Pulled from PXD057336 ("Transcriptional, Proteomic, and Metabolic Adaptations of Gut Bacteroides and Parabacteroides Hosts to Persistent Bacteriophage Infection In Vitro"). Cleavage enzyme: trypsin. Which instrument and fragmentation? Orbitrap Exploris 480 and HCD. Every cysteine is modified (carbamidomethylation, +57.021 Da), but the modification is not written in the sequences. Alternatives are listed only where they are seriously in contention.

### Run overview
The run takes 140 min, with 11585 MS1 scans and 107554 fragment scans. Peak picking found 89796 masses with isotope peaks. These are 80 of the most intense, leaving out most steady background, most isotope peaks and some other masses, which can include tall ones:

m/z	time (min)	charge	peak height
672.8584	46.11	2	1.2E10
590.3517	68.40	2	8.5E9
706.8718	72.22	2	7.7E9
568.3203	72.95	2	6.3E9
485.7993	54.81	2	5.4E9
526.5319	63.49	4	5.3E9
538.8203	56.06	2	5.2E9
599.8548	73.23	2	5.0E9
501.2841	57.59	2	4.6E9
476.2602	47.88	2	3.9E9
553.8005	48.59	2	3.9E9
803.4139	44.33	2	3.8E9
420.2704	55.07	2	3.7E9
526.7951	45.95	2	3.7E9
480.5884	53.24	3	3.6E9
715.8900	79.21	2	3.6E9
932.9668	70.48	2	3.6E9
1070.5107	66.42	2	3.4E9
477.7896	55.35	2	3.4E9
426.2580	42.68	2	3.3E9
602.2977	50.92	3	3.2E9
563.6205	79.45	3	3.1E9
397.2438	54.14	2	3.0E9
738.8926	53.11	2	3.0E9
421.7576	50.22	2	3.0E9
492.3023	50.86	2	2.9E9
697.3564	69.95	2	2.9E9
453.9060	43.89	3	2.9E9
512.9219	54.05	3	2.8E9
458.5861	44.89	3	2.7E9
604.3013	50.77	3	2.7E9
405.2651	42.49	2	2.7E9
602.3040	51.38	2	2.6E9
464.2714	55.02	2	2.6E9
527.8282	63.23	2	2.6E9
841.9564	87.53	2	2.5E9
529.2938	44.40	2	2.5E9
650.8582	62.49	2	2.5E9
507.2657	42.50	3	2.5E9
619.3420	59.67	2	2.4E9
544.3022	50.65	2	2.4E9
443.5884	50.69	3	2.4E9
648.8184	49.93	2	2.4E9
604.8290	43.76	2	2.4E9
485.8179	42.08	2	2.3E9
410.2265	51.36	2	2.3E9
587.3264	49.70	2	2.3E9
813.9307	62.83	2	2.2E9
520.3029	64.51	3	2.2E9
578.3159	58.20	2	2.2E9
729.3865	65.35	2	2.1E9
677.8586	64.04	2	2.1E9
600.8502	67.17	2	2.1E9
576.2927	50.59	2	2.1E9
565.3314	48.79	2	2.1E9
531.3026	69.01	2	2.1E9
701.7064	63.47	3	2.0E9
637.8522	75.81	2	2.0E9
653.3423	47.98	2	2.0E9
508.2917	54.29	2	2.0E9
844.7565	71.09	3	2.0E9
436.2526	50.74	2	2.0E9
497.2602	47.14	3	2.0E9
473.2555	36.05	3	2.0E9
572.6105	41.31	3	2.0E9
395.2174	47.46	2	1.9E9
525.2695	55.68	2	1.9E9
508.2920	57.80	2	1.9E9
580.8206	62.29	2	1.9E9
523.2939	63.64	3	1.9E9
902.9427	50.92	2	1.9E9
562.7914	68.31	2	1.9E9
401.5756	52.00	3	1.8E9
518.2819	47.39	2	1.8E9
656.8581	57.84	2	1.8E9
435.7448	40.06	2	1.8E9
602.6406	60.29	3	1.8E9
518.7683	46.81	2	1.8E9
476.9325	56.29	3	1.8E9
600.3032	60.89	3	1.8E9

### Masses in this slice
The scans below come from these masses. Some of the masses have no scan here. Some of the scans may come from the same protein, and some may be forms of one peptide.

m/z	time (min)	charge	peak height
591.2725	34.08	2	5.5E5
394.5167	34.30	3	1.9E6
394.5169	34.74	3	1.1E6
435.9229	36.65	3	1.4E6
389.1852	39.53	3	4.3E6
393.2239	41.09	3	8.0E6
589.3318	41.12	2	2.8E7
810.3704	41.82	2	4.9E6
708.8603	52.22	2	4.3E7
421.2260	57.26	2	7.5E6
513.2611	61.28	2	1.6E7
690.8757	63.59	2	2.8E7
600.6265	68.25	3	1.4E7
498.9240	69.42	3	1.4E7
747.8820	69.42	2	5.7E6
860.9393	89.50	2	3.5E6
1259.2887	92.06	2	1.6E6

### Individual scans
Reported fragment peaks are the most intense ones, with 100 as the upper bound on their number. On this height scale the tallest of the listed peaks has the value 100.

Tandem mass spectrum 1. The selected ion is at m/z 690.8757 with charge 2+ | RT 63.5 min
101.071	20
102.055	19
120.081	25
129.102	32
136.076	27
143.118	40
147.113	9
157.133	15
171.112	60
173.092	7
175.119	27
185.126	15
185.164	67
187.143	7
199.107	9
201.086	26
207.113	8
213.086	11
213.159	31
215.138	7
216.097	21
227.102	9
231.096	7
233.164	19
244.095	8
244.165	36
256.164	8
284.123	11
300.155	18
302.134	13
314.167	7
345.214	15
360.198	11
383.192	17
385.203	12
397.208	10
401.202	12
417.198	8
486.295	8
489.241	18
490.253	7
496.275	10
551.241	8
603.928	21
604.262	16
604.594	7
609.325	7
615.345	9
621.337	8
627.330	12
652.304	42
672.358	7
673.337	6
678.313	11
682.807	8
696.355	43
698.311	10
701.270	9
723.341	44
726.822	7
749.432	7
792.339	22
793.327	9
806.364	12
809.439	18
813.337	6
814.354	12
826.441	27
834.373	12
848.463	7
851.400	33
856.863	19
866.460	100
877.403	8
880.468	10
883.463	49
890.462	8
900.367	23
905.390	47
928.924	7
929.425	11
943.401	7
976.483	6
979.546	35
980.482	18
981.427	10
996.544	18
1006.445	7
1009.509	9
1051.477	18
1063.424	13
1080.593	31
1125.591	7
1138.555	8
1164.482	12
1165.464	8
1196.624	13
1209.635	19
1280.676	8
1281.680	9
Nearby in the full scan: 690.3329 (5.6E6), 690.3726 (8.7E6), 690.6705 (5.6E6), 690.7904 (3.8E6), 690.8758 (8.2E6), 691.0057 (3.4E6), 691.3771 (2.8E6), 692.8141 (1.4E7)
Likeliest peptide: AIAELGPNPEITR 0.90
Protein: DNA topoisomerase (ATP-hydrolyzing) (DWZ95_08005, A0A415NBF9, Bacteroides intestinalis)
Ion assignments: imm. E = 102.055, a2 = 157.133, y1 = 175.119, b2 = 185.126, b3 = 256.164, b4 = 385.203, y5 = 615.345, y7 = 826.441, y8 = 883.463, y9 = 996.544, y10 = 1125.591, y11 = 1196.624
Probably co-isolated: VAETLGISTYTPK/2 at m/z 690.37, with y1 = 147.113, b2 = 171.112, y2 = 244.165, b3 = 300.155, y3 = 345.214, b4 = 401.202, y5 = 609.325, y6 = 696.355, y7 = 809.439, y8 = 866.460, y9 = 979.546, y10 = 1080.593, y11 = 1209.635, y12 = 1280.676

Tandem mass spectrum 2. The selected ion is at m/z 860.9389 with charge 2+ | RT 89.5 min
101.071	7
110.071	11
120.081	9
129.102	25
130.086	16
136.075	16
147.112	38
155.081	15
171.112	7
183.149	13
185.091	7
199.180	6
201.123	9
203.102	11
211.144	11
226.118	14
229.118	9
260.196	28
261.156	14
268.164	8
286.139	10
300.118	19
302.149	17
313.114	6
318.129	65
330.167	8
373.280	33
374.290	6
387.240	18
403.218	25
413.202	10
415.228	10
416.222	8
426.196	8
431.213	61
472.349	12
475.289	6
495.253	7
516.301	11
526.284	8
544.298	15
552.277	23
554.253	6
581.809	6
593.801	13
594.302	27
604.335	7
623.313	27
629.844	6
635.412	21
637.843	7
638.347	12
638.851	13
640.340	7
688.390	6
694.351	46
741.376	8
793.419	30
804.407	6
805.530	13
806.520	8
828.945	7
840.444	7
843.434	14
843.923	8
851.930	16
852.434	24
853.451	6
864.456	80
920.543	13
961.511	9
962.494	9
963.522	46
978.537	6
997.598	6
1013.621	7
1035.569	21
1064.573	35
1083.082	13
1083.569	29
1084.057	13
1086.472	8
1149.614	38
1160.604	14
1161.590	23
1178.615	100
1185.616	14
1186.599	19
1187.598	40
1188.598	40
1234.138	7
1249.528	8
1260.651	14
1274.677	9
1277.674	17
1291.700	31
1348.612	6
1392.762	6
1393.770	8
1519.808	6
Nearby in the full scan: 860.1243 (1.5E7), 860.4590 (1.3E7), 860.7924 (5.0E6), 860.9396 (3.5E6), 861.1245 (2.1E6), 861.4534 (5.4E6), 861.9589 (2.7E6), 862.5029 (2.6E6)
Likeliest peptide: LGDGTQNDDGIYVLLK 0.99
Protein: DNA topoisomerase (ATP-hydrolyzing) (DWZ95_08005, A0A415NBF9, Bacteroides intestinalis)
Ion assignments: imm. Q = 101.071, y1-18 = 129.102, y1-17 = 130.086, imm. Y = 136.075, y1 = 147.112, b2 = 171.112, y2 = 260.196, b3 = 286.139, y3 = 373.280, b5-18 = 426.196, y4 = 472.349, b6-18 = 554.253, y5 = 635.412, prec-18^2 = 851.930, prec-17^2 = 852.434, y8 = 920.543, y9 = 1035.569, b11 = 1086.472, y10 = 1149.614, b12 = 1249.528, y11-17 = 1260.651, y11 = 1277.674
Probably co-isolated: TTDLINTVAVAAGSNFK/2 at m/z 861.45, with b2 = 203.102, b3 = 318.129, b4 = 431.213, y4 = 495.253, b5 = 544.298, y5 = 552.277, y6 = 623.313, y7 = 694.351, y8 = 793.419, y9 = 864.456, y10 = 963.522, y11 = 1064.573, y12 = 1178.615, y13 = 1291.700, y15 = 1519.808

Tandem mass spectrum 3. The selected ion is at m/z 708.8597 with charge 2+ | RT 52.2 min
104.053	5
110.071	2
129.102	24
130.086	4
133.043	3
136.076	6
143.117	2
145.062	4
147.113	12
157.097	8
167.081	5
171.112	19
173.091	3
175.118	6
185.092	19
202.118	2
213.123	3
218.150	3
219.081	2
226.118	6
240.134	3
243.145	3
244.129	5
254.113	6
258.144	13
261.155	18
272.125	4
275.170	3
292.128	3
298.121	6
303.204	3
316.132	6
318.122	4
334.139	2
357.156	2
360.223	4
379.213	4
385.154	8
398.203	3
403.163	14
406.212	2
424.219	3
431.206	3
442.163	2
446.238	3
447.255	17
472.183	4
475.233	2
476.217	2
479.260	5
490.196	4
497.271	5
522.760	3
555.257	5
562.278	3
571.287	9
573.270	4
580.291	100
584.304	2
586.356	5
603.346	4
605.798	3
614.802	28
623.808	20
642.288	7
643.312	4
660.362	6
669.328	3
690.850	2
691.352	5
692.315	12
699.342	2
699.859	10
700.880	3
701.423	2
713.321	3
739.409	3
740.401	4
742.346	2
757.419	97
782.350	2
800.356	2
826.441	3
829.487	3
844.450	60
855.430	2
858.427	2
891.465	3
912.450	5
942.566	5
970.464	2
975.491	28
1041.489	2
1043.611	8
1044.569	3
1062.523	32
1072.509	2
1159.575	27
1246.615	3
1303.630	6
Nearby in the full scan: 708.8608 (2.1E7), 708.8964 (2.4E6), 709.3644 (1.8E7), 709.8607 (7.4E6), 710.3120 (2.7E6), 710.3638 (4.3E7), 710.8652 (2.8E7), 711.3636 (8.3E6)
Likeliest peptide: LGSPSMSPGGVSVNK 0.99
Protein: DNA topoisomerase (ATP-hydrolyzing) (DWZ95_08005, A0A415NBF9, Bacteroides intestinalis)
Ion assignments: imm. M = 104.053, y1-18 = 129.102, y1-17 = 130.086, a2 = 143.117, internal GS = 145.062, y1 = 147.113, internal GV = 157.097, internal SP-18 = 167.081, b2 = 171.112, internal SP = 185.092, internal SM = 219.081, b3-18 = 240.134, y2-18 = 243.145, y2-17 = 244.129, internal SPS-18 = 254.113, b3 = 258.144, y2 = 261.155, internal SPS = 272.125, internal PSM-18 = 298.121, internal PSM = 316.132, y3 = 360.223, y8^2 = 379.213, internal PGGVS = 398.203, internal SPSM = 403.163, b5-18 = 424.219, y4 = 447.255, internal PGGVSV = 497.271, y11-18^2 = 522.760, b6-18 = 555.257, y12-18^2 = 571.287, b6 = 573.270, y12^2 = 580.291, y6 = 603.346, y13-18^2 = 614.802, y13^2 = 623.808, b7-18 = 642.288, y14-18^2 = 643.312, y7 = 660.362, prec-18^2 = 699.859, y8-18 = 739.409, y8 = 757.419, y9-18 = 826.441, y9 = 844.450, b11 = 970.464, y10 = 975.491, y11 = 1062.523, y12 = 1159.575, y13 = 1246.615, y14 = 1303.630
Probably co-isolated: MNKTLQEGIALAK/2 at m/z 708.90, with y2 = 218.150, b4 = 475.233, y7 = 701.423, y9 = 942.566, y10 = 1043.611

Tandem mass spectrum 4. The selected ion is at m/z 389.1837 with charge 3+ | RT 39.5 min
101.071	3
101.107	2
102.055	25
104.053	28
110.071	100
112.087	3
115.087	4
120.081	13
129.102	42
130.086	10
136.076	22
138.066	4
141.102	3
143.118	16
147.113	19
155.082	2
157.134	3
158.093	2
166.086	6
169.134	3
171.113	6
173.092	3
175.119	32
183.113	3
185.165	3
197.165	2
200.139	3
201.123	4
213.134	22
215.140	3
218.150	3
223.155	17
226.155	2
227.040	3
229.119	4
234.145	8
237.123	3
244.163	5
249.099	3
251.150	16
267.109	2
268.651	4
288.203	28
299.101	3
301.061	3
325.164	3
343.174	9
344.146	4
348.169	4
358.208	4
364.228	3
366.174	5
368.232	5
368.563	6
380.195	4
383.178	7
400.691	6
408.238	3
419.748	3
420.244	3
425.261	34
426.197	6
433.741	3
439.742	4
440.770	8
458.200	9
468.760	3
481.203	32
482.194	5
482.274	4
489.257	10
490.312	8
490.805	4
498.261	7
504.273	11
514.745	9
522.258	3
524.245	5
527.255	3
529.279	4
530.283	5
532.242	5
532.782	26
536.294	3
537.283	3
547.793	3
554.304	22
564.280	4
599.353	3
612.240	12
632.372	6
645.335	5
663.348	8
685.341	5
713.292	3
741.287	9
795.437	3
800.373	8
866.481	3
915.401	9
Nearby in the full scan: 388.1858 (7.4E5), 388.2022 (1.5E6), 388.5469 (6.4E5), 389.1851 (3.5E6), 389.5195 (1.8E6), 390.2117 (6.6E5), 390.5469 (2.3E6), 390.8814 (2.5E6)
Likeliest peptide: HLDDMEHIR 0.99
Protein: DNA topoisomerase (ATP-hydrolyzing) (DWZ95_08005, A0A415NBF9, Bacteroides intestinalis)
Ion assignments: imm. E = 102.055, imm. M = 104.053, imm. H = 110.071, imm. R-17 = 112.087, y1-17 = 158.093, y1 = 175.119, internal LD-28 = 201.123, y3^2 = 213.134, a2 = 223.155, internal LD = 229.119, internal EH-18 = 249.099, b2 = 251.150, internal EH = 267.109, y4-18^2 = 268.651, y2 = 288.203, y5^2 = 343.174, internal LDD = 344.146, b3-18 = 348.169, b3 = 366.174, internal EHI = 380.195, prec-18^3 = 383.178, y6^2 = 400.691, y3-17 = 408.238, y3 = 425.261, y7^2 = 458.200, b4 = 481.203, y8^2 = 514.745, y4-18 = 536.294, y4-17 = 537.283, y4 = 554.304, b5 = 612.240, y5 = 685.341, a6 = 713.292, b6 = 741.287, y6 = 800.373, y7 = 915.401

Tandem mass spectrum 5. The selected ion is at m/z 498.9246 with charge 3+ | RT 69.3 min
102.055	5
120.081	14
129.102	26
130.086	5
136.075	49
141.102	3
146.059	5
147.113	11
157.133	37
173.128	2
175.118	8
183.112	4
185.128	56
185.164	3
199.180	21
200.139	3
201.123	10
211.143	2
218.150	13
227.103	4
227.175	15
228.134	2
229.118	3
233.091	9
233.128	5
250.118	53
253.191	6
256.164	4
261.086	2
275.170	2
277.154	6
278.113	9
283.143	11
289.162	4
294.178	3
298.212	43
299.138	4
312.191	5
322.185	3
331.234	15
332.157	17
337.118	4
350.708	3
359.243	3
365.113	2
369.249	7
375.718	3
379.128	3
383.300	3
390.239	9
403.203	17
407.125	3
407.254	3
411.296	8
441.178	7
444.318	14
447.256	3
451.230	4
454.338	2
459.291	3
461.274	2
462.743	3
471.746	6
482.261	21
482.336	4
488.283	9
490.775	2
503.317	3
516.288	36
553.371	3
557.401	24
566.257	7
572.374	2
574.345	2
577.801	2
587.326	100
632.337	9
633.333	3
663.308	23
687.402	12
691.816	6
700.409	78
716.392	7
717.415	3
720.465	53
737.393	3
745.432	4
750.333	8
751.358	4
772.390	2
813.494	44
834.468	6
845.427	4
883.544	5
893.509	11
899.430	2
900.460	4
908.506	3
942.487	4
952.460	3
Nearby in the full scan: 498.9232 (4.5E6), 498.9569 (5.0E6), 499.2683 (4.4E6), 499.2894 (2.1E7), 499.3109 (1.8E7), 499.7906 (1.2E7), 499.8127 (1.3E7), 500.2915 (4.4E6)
Likeliest peptide: FKGLGEISPDEFR 0.90
Protein: DNA topoisomerase (ATP-hydrolyzing) (DWZ95_08005, A0A415NBF9, Bacteroides intestinalis)
Ion assignments: imm. E = 102.055, imm. F = 120.081, y1 = 175.118, y2 = 322.185, y5^2 = 332.157, y3 = 451.230, y4 = 566.257, b6 = 632.337, y5 = 663.308, b7 = 745.432, y6 = 750.333, y7-18 = 845.427
Probably co-isolated: ALLLAINGGR/2 at m/z 499.31, with b2 = 185.128, y3 = 289.162, b3 = 298.212, y4 = 403.203, b4 = 411.296, b5 = 482.336, y5 = 516.288, y6 = 587.326, y7 = 700.409, y8 = 813.494

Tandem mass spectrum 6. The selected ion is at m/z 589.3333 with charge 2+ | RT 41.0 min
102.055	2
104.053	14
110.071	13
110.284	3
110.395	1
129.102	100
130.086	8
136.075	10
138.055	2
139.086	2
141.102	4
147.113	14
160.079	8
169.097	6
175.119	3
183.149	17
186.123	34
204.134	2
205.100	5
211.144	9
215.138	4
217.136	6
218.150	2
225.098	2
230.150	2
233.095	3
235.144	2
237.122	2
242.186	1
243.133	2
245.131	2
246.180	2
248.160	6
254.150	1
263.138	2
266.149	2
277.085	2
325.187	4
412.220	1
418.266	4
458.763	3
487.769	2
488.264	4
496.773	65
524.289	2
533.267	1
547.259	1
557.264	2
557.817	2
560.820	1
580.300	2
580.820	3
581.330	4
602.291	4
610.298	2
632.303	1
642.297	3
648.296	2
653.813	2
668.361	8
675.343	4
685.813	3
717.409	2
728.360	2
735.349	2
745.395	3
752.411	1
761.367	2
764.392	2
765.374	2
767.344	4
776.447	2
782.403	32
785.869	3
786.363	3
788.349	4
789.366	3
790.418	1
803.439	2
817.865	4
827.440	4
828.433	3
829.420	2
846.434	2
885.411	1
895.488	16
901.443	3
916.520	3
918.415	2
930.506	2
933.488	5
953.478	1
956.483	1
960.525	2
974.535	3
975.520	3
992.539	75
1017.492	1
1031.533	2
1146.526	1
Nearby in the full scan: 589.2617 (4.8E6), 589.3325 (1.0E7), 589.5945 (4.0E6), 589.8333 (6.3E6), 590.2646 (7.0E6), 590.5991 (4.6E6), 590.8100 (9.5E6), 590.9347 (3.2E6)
Likeliest peptide: GKPLNSYGLTK 0.99
Protein: DNA topoisomerase (ATP-hydrolyzing) (DWZ95_08005, A0A415NBF9, Bacteroides intestinalis)
Ion assignments: y1-18 = 129.102, y1-17 = 130.086, imm. Y = 136.075, y1 = 147.113, b2-17 = 169.097, internal PL-28 = 183.149, b2 = 186.123, internal PL = 211.144, internal LT = 215.138, y2-18 = 230.150, y2 = 248.160, b3-17 = 266.149, internal PLN = 325.187, internal PLNS = 412.220, y4 = 418.266, y9-18^2 = 487.769, y9-17^2 = 488.264, y9^2 = 496.773, y10^2 = 560.820, prec-17^2 = 580.820, y5 = 581.330, internal PLNSYG = 632.303, y6 = 668.361, y7-18 = 764.392, y7-17 = 765.374, y7 = 782.403, y8 = 895.488, b9 = 930.506, y9-18 = 974.535, y9-17 = 975.520, y9 = 992.539

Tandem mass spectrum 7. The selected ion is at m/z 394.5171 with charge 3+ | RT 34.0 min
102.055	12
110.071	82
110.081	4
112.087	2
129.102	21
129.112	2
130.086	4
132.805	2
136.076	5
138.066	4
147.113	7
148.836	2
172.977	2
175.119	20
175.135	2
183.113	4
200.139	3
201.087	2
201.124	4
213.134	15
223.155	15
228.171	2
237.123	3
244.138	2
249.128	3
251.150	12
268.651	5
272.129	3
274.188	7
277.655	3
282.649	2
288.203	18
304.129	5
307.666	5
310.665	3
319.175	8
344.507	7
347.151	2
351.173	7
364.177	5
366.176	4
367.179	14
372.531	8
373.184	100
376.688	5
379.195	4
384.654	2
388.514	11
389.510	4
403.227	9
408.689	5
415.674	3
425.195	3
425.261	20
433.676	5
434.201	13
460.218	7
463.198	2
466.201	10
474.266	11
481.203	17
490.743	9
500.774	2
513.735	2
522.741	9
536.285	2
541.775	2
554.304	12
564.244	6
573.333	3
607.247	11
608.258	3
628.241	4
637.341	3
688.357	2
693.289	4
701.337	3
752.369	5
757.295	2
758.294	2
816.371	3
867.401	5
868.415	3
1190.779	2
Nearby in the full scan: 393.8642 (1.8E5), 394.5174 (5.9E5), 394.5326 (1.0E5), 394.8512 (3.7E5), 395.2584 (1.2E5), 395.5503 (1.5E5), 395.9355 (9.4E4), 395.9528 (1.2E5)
Against scan 4, this peptide measures about 16.00 Da heavier. The peaks in common include scan 4's b2, b3, b4, y1, y2, y3, y3^2 and y4. Moved by the same mass, divided by the ion's charge: that scan's b5 to 628.241, y5 to 701.337, y5^2 to 351.173, y6 to 816.371, y6^2 to 408.689.
Likeliest peptide: HLDDM[Oxidation]EHIR 0.99
Protein: DNA topoisomerase (ATP-hydrolyzing) (DWZ95_08005, A0A415NBF9, Bacteroides intestinalis)
Ion assignments: imm. E = 102.055, imm. H = 110.071, imm. R-17 = 112.087, imm. R = 129.112, y1 = 175.119, y3^2 = 213.134, a2 = 223.155, b2 = 251.150, y4-18^2 = 268.651, y4^2 = 277.655, y2 = 288.203, y5-64^2 = 319.175, y5^2 = 351.173, b3 = 366.176, prec-64^3 = 373.184, y6-64^2 = 376.688, prec-18^3 = 388.514, y6^2 = 408.689, y3 = 425.261, y7-64^2 = 434.201, b4-18 = 463.198, y7^2 = 466.201, b4 = 481.203, y8-64^2 = 490.743, y8-18^2 = 513.735, y8^2 = 522.741, y4 = 554.304, b5-64 = 564.244, b5 = 628.241, y5-64 = 637.341, y5 = 701.337, y6-64 = 752.369, y6 = 816.371
Probably co-isolated: SRSEM[Oxidation]VAEVR/3 at m/z 393.86, with b2 = 244.138, y2 = 274.188, y3 = 403.227, b4 = 460.218, y4 = 474.266, y5 = 573.333, b5 = 607.247

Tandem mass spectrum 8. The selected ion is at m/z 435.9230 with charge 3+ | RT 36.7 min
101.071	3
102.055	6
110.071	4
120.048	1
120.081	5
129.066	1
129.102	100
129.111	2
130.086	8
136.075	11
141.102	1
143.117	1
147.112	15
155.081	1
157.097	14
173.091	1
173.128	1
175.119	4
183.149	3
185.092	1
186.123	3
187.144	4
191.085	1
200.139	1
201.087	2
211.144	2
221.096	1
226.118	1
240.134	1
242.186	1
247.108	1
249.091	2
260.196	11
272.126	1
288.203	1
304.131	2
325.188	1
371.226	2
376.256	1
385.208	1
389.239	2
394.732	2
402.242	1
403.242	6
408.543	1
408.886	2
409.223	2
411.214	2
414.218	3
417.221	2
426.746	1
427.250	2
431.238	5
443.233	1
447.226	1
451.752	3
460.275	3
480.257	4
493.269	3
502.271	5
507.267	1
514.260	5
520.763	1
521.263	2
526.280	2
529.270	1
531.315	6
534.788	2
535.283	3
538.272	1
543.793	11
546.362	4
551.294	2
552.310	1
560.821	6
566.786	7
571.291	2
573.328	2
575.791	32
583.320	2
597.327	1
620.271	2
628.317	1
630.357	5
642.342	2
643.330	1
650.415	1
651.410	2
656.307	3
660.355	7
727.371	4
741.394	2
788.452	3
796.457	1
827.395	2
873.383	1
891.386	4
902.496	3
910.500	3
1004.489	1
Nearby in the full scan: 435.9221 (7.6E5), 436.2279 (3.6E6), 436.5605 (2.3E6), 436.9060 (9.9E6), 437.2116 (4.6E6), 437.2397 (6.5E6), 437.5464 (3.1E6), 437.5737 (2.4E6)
Compared with scan 6, the neutral mass is about 128.10 Da heavier. Recurring here: that scan's b2 and y1. Moved by the same mass, divided by the ion's charge: that scan's y2 to 376.256 (y3 here), y4 to 546.362 (y5 here), y6 to 796.457 (y7 here), y7 to 910.500 (y8 here), y9^2 to 560.821 (y10^2 here).
Likeliest peptide: GKPLNSYGLTKK 0.90
Protein: DNA topoisomerase (ATP-hydrolyzing) (DWZ95_08005, A0A415NBF9, Bacteroides intestinalis)
Ion assignments: y1-18 = 129.102, y1-17 = 130.086, imm. Y = 136.075, y1 = 147.112, b2 = 186.123, y3 = 376.256, b5-17 = 493.269, b10-18^2 = 507.267, y5 = 546.362, y10-17^2 = 552.310, y10^2 = 560.821, b6 = 597.327, y7 = 796.457, y8 = 910.500
Probably co-isolated: GVM[Oxidation]TNKEAAELK/3 at m/z 436.23, with b2 = 157.097, y2 = 260.196, b3 = 304.131, y3 = 389.239, y4 = 460.275, y5 = 531.315, y6 = 660.355, y7 = 788.452, y8 = 902.496

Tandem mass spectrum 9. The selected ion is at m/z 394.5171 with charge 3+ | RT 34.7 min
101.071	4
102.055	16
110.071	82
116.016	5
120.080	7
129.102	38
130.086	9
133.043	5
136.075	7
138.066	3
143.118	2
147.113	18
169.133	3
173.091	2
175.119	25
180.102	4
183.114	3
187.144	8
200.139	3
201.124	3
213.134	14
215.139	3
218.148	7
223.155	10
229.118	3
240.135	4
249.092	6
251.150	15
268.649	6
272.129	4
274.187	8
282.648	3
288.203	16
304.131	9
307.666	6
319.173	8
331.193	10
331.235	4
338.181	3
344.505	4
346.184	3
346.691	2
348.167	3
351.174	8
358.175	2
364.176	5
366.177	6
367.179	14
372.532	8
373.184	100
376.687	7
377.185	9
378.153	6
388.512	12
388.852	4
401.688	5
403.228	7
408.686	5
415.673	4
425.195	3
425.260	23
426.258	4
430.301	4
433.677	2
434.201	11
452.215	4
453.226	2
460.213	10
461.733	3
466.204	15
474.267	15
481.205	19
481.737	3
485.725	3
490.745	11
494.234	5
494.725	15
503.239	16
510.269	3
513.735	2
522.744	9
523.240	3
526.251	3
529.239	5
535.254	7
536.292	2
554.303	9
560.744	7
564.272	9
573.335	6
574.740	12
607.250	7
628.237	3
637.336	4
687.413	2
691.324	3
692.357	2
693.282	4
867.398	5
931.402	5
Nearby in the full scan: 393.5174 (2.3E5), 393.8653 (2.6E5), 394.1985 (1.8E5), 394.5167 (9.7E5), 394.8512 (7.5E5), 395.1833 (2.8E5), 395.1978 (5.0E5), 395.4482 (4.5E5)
The same precursor as scan 7. Recurring here: scan 7's y2, y3, y3^2, y4, y5^2, y6^2, y7^2 and y8^2.
Likeliest peptide: HLDDM[Oxidation]EHIR 0.99
Protein: DNA topoisomerase (ATP-hydrolyzing) (DWZ95_08005, A0A415NBF9, Bacteroides intestinalis)
Ion assignments: imm. E = 102.055, imm. H = 110.071, y1 = 175.119, y3^2 = 213.134, a2 = 223.155, b2 = 251.150, y4-18^2 = 268.649, y2 = 288.203, y5-64^2 = 319.173, a3 = 338.181, b3-18 = 348.167, y5^2 = 351.174, b3 = 366.177, prec-64^3 = 373.184, y6-64^2 = 376.687, prec-18^3 = 388.512, y6^2 = 408.686, y3 = 425.260, y7-64^2 = 434.201, y7^2 = 466.204, b4 = 481.205, y8-64^2 = 490.745, y8-18^2 = 513.735, y8^2 = 522.744, y4-18 = 536.292, y4 = 554.303, b5 = 628.237, y5-64 = 637.336, b6-64 = 693.282, y7-64 = 867.398, y7 = 931.402

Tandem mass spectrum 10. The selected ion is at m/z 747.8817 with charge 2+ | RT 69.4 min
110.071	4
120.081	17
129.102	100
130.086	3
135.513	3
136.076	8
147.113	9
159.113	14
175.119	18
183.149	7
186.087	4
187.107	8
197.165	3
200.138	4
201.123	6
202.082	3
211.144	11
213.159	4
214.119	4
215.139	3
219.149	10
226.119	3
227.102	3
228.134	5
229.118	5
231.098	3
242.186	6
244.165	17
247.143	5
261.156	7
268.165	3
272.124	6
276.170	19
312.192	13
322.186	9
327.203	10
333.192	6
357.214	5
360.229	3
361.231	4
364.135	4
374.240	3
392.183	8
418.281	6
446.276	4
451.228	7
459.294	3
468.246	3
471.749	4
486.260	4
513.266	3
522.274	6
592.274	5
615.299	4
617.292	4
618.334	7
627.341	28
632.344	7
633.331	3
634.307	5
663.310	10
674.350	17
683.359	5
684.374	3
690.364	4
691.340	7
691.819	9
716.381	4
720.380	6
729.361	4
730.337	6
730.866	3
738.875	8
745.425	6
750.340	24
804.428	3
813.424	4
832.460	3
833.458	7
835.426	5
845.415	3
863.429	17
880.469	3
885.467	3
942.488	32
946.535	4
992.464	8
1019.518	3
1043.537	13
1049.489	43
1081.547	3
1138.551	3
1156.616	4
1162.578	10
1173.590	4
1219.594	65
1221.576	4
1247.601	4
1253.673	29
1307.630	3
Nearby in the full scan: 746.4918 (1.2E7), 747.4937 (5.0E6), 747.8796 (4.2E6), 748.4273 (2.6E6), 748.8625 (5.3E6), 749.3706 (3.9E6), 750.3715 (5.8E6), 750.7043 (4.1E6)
Same neutral mass as scan 5, in a different charge state and at about the same time. Shared peaks include that scan's b6, b7, y1, y2, y3, y5 and y6.
Likeliest peptide: FKGLGEISPDEFR 0.99
Protein: DNA topoisomerase (ATP-hydrolyzing) (DWZ95_08005, A0A415NBF9, Bacteroides intestinalis)
Ion assignments: imm. F = 120.081, y1 = 175.119, internal GLG = 228.134, b2 = 276.170, y2 = 322.186, b3 = 333.192, a4 = 418.281, b4 = 446.276, y3 = 451.228, b6 = 632.344, y5 = 663.310, y12^2 = 674.350, prec-18^2 = 738.875, b7 = 745.425, y6 = 750.340, b8 = 832.460, y7-18 = 845.415, y7 = 863.429, y8 = 992.464, y9 = 1049.489, y10 = 1162.578, b11 = 1173.590, y11 = 1219.594

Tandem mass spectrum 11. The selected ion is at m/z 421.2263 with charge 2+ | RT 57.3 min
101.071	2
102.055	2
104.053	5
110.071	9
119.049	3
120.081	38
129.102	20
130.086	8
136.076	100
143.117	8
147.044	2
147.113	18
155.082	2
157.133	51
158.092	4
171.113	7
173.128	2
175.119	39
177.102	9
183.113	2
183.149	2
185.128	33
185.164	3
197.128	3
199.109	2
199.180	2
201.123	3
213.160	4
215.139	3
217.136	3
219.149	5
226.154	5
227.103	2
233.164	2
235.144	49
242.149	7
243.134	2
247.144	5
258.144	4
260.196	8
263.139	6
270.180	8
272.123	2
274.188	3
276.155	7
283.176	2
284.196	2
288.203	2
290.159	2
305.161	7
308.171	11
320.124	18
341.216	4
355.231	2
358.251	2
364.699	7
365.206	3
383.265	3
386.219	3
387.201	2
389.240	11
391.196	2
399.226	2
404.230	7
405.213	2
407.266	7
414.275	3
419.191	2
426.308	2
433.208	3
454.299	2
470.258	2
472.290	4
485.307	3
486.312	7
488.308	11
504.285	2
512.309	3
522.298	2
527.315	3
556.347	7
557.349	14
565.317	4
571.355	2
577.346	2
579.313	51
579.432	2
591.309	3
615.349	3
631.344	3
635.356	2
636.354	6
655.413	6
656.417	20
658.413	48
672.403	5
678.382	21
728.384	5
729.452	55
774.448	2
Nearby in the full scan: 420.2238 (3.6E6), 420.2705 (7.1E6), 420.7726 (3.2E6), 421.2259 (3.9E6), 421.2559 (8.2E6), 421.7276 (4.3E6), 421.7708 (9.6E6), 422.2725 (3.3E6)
Likeliest peptide: YVGDFIK 0.99
Protein: DNA topoisomerase (ATP-hydrolyzing) (DWZ95_08005, A0A415NBF9, Bacteroides intestinalis)
Ion assignments: imm. F = 120.081, y1-18 = 129.102, y1-17 = 130.086, imm. Y = 136.076, y1 = 147.113, a2 = 235.144, y2 = 260.196, b2 = 263.139, internal VGD = 272.123, y5^2 = 290.159, internal GDF = 320.124, y3 = 407.266, internal VGDF = 419.191, internal GDFI = 433.208, y4-18 = 504.285, y5 = 579.313, y6 = 678.382
Probably co-isolated: IAGIVLEK/2 at m/z 421.77, with b2 = 185.128, b3 = 242.149, y2 = 276.155, y3 = 389.240, b5 = 454.299, y4 = 488.308, y6 = 658.413, y7 = 729.452

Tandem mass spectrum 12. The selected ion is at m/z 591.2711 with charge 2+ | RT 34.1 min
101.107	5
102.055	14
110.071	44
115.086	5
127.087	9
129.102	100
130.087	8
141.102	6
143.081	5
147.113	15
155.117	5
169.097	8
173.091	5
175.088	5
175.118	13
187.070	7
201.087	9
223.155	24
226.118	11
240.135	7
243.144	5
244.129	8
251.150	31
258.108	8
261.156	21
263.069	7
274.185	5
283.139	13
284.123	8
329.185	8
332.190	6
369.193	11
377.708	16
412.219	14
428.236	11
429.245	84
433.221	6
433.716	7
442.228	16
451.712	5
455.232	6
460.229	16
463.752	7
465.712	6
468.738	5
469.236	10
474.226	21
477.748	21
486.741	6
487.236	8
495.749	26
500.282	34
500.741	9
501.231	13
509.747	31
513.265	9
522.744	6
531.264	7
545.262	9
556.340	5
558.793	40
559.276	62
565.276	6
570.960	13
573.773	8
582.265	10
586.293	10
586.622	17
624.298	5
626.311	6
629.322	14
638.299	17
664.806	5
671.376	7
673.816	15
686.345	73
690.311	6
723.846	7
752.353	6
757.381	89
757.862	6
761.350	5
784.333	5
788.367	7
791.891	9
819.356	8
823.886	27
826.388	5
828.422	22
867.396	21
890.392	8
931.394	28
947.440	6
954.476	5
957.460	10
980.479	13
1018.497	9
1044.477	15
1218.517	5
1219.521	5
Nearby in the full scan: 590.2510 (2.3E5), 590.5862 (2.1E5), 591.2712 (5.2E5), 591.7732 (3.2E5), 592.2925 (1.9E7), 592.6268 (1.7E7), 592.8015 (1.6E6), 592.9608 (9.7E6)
Same neutral mass as scan 7, in a different charge state and at about the same time. The peaks in common include that scan's b2, y1 and y8^2.
Likeliest peptide: HLDDM[Oxidation]EHIR 0.90
Protein: DNA topoisomerase (ATP-hydrolyzing) (DWZ95_08005, A0A415NBF9, Bacteroides intestinalis)
Ion assignments: imm. E = 102.055, imm. H = 110.071, y1 = 175.118, a2 = 223.155, b2 = 251.150, y8^2 = 522.744, prec-64^2 = 559.276, prec-18^2 = 582.265, y7-64 = 867.396, y7 = 931.394, y8-64 = 980.479, y8 = 1044.477

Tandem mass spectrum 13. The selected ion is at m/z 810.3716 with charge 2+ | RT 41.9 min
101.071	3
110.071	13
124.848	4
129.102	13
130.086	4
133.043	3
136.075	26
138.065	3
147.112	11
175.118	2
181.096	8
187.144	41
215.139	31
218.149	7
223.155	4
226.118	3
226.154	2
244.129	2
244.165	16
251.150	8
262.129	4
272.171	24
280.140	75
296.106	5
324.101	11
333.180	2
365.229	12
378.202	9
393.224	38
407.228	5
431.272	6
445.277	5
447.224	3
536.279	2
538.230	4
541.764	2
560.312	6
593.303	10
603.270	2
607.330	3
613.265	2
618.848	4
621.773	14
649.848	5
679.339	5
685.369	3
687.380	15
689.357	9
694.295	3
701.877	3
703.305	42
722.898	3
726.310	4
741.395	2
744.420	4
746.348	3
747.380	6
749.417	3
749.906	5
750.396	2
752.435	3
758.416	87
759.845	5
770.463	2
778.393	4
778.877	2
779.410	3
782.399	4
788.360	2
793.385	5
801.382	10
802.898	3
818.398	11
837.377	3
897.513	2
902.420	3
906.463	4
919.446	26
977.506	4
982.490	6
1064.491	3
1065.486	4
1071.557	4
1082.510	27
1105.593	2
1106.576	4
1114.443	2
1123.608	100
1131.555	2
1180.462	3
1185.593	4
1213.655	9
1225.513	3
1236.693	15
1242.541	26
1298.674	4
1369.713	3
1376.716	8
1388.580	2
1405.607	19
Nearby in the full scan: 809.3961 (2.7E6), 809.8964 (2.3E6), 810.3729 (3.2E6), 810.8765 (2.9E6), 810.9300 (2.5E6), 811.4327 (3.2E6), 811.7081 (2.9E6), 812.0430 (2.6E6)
Likeliest peptide: TLYCYTEEERQK 0.75 / TIYCYTEEERQK 0.20
Protein: DNA topoisomerase (ATP-hydrolyzing) (DWZ95_08005, A0A415NBF9, Bacteroides intestinalis)
Ion assignments for the first candidate: imm. Q = 101.071, y1-18 = 129.102, y1-17 = 130.086, imm. C(cam) = 133.043, imm. Y = 136.075, y1 = 147.112, a2 = 187.144, b2 = 215.139, b3 = 378.202, y3 = 431.272, b4 = 538.230, y8^2 = 541.764, y4 = 560.312, y9-17^2 = 613.265, y9^2 = 621.773, y5 = 689.357, y10-18^2 = 694.295, y10^2 = 703.305, y11^2 = 759.845, y6 = 818.398, y7-17 = 902.420, y7 = 919.446, y8-18 = 1064.491, y8-17 = 1065.486, y8 = 1082.510, y9-17 = 1225.513, y9 = 1242.541, y10-17 = 1388.580, y10 = 1405.607

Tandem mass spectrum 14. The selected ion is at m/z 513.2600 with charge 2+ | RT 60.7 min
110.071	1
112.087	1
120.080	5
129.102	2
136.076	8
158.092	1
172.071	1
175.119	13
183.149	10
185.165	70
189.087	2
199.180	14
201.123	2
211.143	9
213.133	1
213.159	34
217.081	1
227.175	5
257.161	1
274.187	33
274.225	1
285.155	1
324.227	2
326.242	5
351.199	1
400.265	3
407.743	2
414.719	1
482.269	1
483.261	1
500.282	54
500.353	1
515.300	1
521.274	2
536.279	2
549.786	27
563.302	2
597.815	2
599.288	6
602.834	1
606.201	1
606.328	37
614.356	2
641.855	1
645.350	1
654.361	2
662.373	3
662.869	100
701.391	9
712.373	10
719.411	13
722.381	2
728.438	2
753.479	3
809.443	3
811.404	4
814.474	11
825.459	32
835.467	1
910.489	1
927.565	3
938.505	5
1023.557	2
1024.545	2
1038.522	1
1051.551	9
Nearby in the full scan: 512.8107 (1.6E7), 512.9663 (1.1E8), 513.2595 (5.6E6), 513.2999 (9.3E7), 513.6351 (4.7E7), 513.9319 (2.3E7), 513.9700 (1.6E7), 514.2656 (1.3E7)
Likeliest peptide: DTFVDTSLK 0.90
Protein: DUF5063 domain-containing protein (DW712_15095, A0A414L731, Bacteroides intestinalis)
Ion assignments: imm. F = 120.080, y1-18 = 129.102, a2 = 189.087, b2 = 217.081, y5 = 563.302, y6-17 = 645.350, y6 = 662.373, y7 = 809.443, y8 = 910.489

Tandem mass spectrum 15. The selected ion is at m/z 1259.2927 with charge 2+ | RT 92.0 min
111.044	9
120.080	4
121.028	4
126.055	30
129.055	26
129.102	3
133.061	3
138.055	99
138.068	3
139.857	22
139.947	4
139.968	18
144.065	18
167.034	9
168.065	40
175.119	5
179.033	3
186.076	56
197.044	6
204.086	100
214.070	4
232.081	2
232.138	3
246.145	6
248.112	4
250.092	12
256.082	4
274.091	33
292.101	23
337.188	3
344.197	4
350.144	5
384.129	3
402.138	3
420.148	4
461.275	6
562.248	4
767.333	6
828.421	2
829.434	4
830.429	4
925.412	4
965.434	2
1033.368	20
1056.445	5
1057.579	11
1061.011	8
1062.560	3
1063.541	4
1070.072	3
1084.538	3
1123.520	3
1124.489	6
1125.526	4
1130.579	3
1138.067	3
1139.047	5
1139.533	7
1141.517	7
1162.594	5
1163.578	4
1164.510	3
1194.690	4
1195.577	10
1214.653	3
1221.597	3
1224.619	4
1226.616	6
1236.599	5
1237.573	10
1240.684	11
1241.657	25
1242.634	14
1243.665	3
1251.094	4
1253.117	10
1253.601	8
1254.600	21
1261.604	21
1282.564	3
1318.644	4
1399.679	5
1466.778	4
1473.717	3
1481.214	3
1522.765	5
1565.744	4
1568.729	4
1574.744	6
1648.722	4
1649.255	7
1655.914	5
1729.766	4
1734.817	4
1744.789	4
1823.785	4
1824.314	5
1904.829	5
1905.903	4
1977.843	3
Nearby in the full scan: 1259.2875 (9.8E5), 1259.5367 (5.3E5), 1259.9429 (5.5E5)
Likeliest peptide: no peptide assigned

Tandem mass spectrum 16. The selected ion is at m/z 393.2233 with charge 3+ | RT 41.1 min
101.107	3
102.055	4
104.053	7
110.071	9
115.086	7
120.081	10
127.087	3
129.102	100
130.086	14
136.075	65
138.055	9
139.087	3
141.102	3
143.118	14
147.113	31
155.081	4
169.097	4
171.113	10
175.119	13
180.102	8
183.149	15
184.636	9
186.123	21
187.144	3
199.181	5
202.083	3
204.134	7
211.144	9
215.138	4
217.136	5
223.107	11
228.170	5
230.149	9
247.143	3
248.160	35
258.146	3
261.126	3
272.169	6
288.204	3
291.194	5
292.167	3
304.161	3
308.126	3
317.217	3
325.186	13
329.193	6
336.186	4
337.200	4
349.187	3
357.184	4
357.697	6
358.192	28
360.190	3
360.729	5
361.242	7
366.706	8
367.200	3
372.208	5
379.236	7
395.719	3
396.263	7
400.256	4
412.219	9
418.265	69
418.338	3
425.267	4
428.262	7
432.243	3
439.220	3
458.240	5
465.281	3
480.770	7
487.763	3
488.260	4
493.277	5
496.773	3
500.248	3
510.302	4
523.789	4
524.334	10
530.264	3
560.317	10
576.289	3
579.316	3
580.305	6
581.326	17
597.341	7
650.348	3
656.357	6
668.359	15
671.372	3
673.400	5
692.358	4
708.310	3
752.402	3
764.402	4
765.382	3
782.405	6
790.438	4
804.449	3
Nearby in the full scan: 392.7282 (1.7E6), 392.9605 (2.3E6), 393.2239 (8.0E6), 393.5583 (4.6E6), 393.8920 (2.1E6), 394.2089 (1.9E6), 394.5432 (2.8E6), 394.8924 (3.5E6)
The same neutral mass as scan 6, in a different charge state and at about the same time. Shared peaks include that scan's b2, y1, y2, y4, y5, y6, y7 and y9^2.
Likeliest peptide: GKPLNSYGLTK 0.99
Protein: DNA topoisomerase (ATP-hydrolyzing) (DWZ95_08005, A0A415NBF9, Bacteroides intestinalis)
Ion assignments: imm. K = 101.107, y1-18 = 129.102, y1-17 = 130.086, imm. Y = 136.075, internal GL-28 = 143.118, y1 = 147.113, b2-17 = 169.097, internal GL = 171.113, internal PL-28 = 183.149, b2 = 186.123, internal LT-28 = 187.144, internal NS = 202.083, internal PL = 211.144, internal LT = 215.138, y2-18 = 230.149, b5-17^2 = 247.143, y2 = 248.160, internal SYG = 308.126, internal PLN = 325.186, y3 = 361.242, b4-17 = 379.236, b4 = 396.263, y4-18 = 400.256, internal PLNS = 412.219, y4 = 418.265, y9-18^2 = 487.763, y9-17^2 = 488.260, b5-17 = 493.277, y9^2 = 496.773, b5 = 510.302, b6-18 = 579.316, b6-17 = 580.305, y5 = 581.326, b6 = 597.341, y6-18 = 650.348, y6 = 668.359, y7-18 = 764.402, y7-17 = 765.382, y7 = 782.405

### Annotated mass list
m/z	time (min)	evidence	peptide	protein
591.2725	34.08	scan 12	HLDDM[Oxidation]EHIR	DNA topoisomerase (ATP-hydrolyzing) (A0A415NBF9)
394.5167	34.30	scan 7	HLDDM[Oxidation]EHIR	DNA topoisomerase (ATP-hydrolyzing) (A0A415NBF9)
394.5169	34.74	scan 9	HLDDM[Oxidation]EHIR	DNA topoisomerase (ATP-hydrolyzing) (A0A415NBF9)
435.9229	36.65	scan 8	GKPLNSYGLTKK	DNA topoisomerase (ATP-hydrolyzing) (A0A415NBF9)
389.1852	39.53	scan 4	HLDDMEHIR	DNA topoisomerase (ATP-hydrolyzing) (A0A415NBF9)
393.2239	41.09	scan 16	GKPLNSYGLTK	DNA topoisomerase (ATP-hydrolyzing) (A0A415NBF9)
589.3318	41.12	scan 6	GKPLNSYGLTK	DNA topoisomerase (ATP-hydrolyzing) (A0A415NBF9)
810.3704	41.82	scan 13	TLYCYTEEERQK (I or L uncertain)	DNA topoisomerase (ATP-hydrolyzing) (A0A415NBF9)
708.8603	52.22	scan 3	LGSPSMSPGGVSVNK	DNA topoisomerase (ATP-hydrolyzing) (A0A415NBF9)
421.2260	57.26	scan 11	YVGDFIK	DNA topoisomerase (ATP-hydrolyzing) (A0A415NBF9)
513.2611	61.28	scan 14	DTFVDTSLK	DUF5063 domain-containing protein (A0A414L731)
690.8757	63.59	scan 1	AIAELGPNPEITR	DNA topoisomerase (ATP-hydrolyzing) (A0A415NBF9)
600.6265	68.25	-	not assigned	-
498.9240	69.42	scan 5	FKGLGEISPDEFR	DNA topoisomerase (ATP-hydrolyzing) (A0A415NBF9)
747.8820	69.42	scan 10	FKGLGEISPDEFR	DNA topoisomerase (ATP-hydrolyzing) (A0A415NBF9)
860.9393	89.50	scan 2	LGDGTQNDDGIYVLLK	DNA topoisomerase (ATP-hydrolyzing) (A0A415NBF9)
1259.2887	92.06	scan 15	not assigned	-

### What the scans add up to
- Scans 1, 2, 3, 4, 5, 6, 7, 8, 9, 10, 11, 12, 13 and 16: 9 peptides of DNA topoisomerase (ATP-hydrolyzing) (DWZ95_08005, A0A415NBF9, Bacteroides intestinalis). These scans cover residues 22-30, 40-55, 323-344, 445-456 and 535-572 of its 623 residues.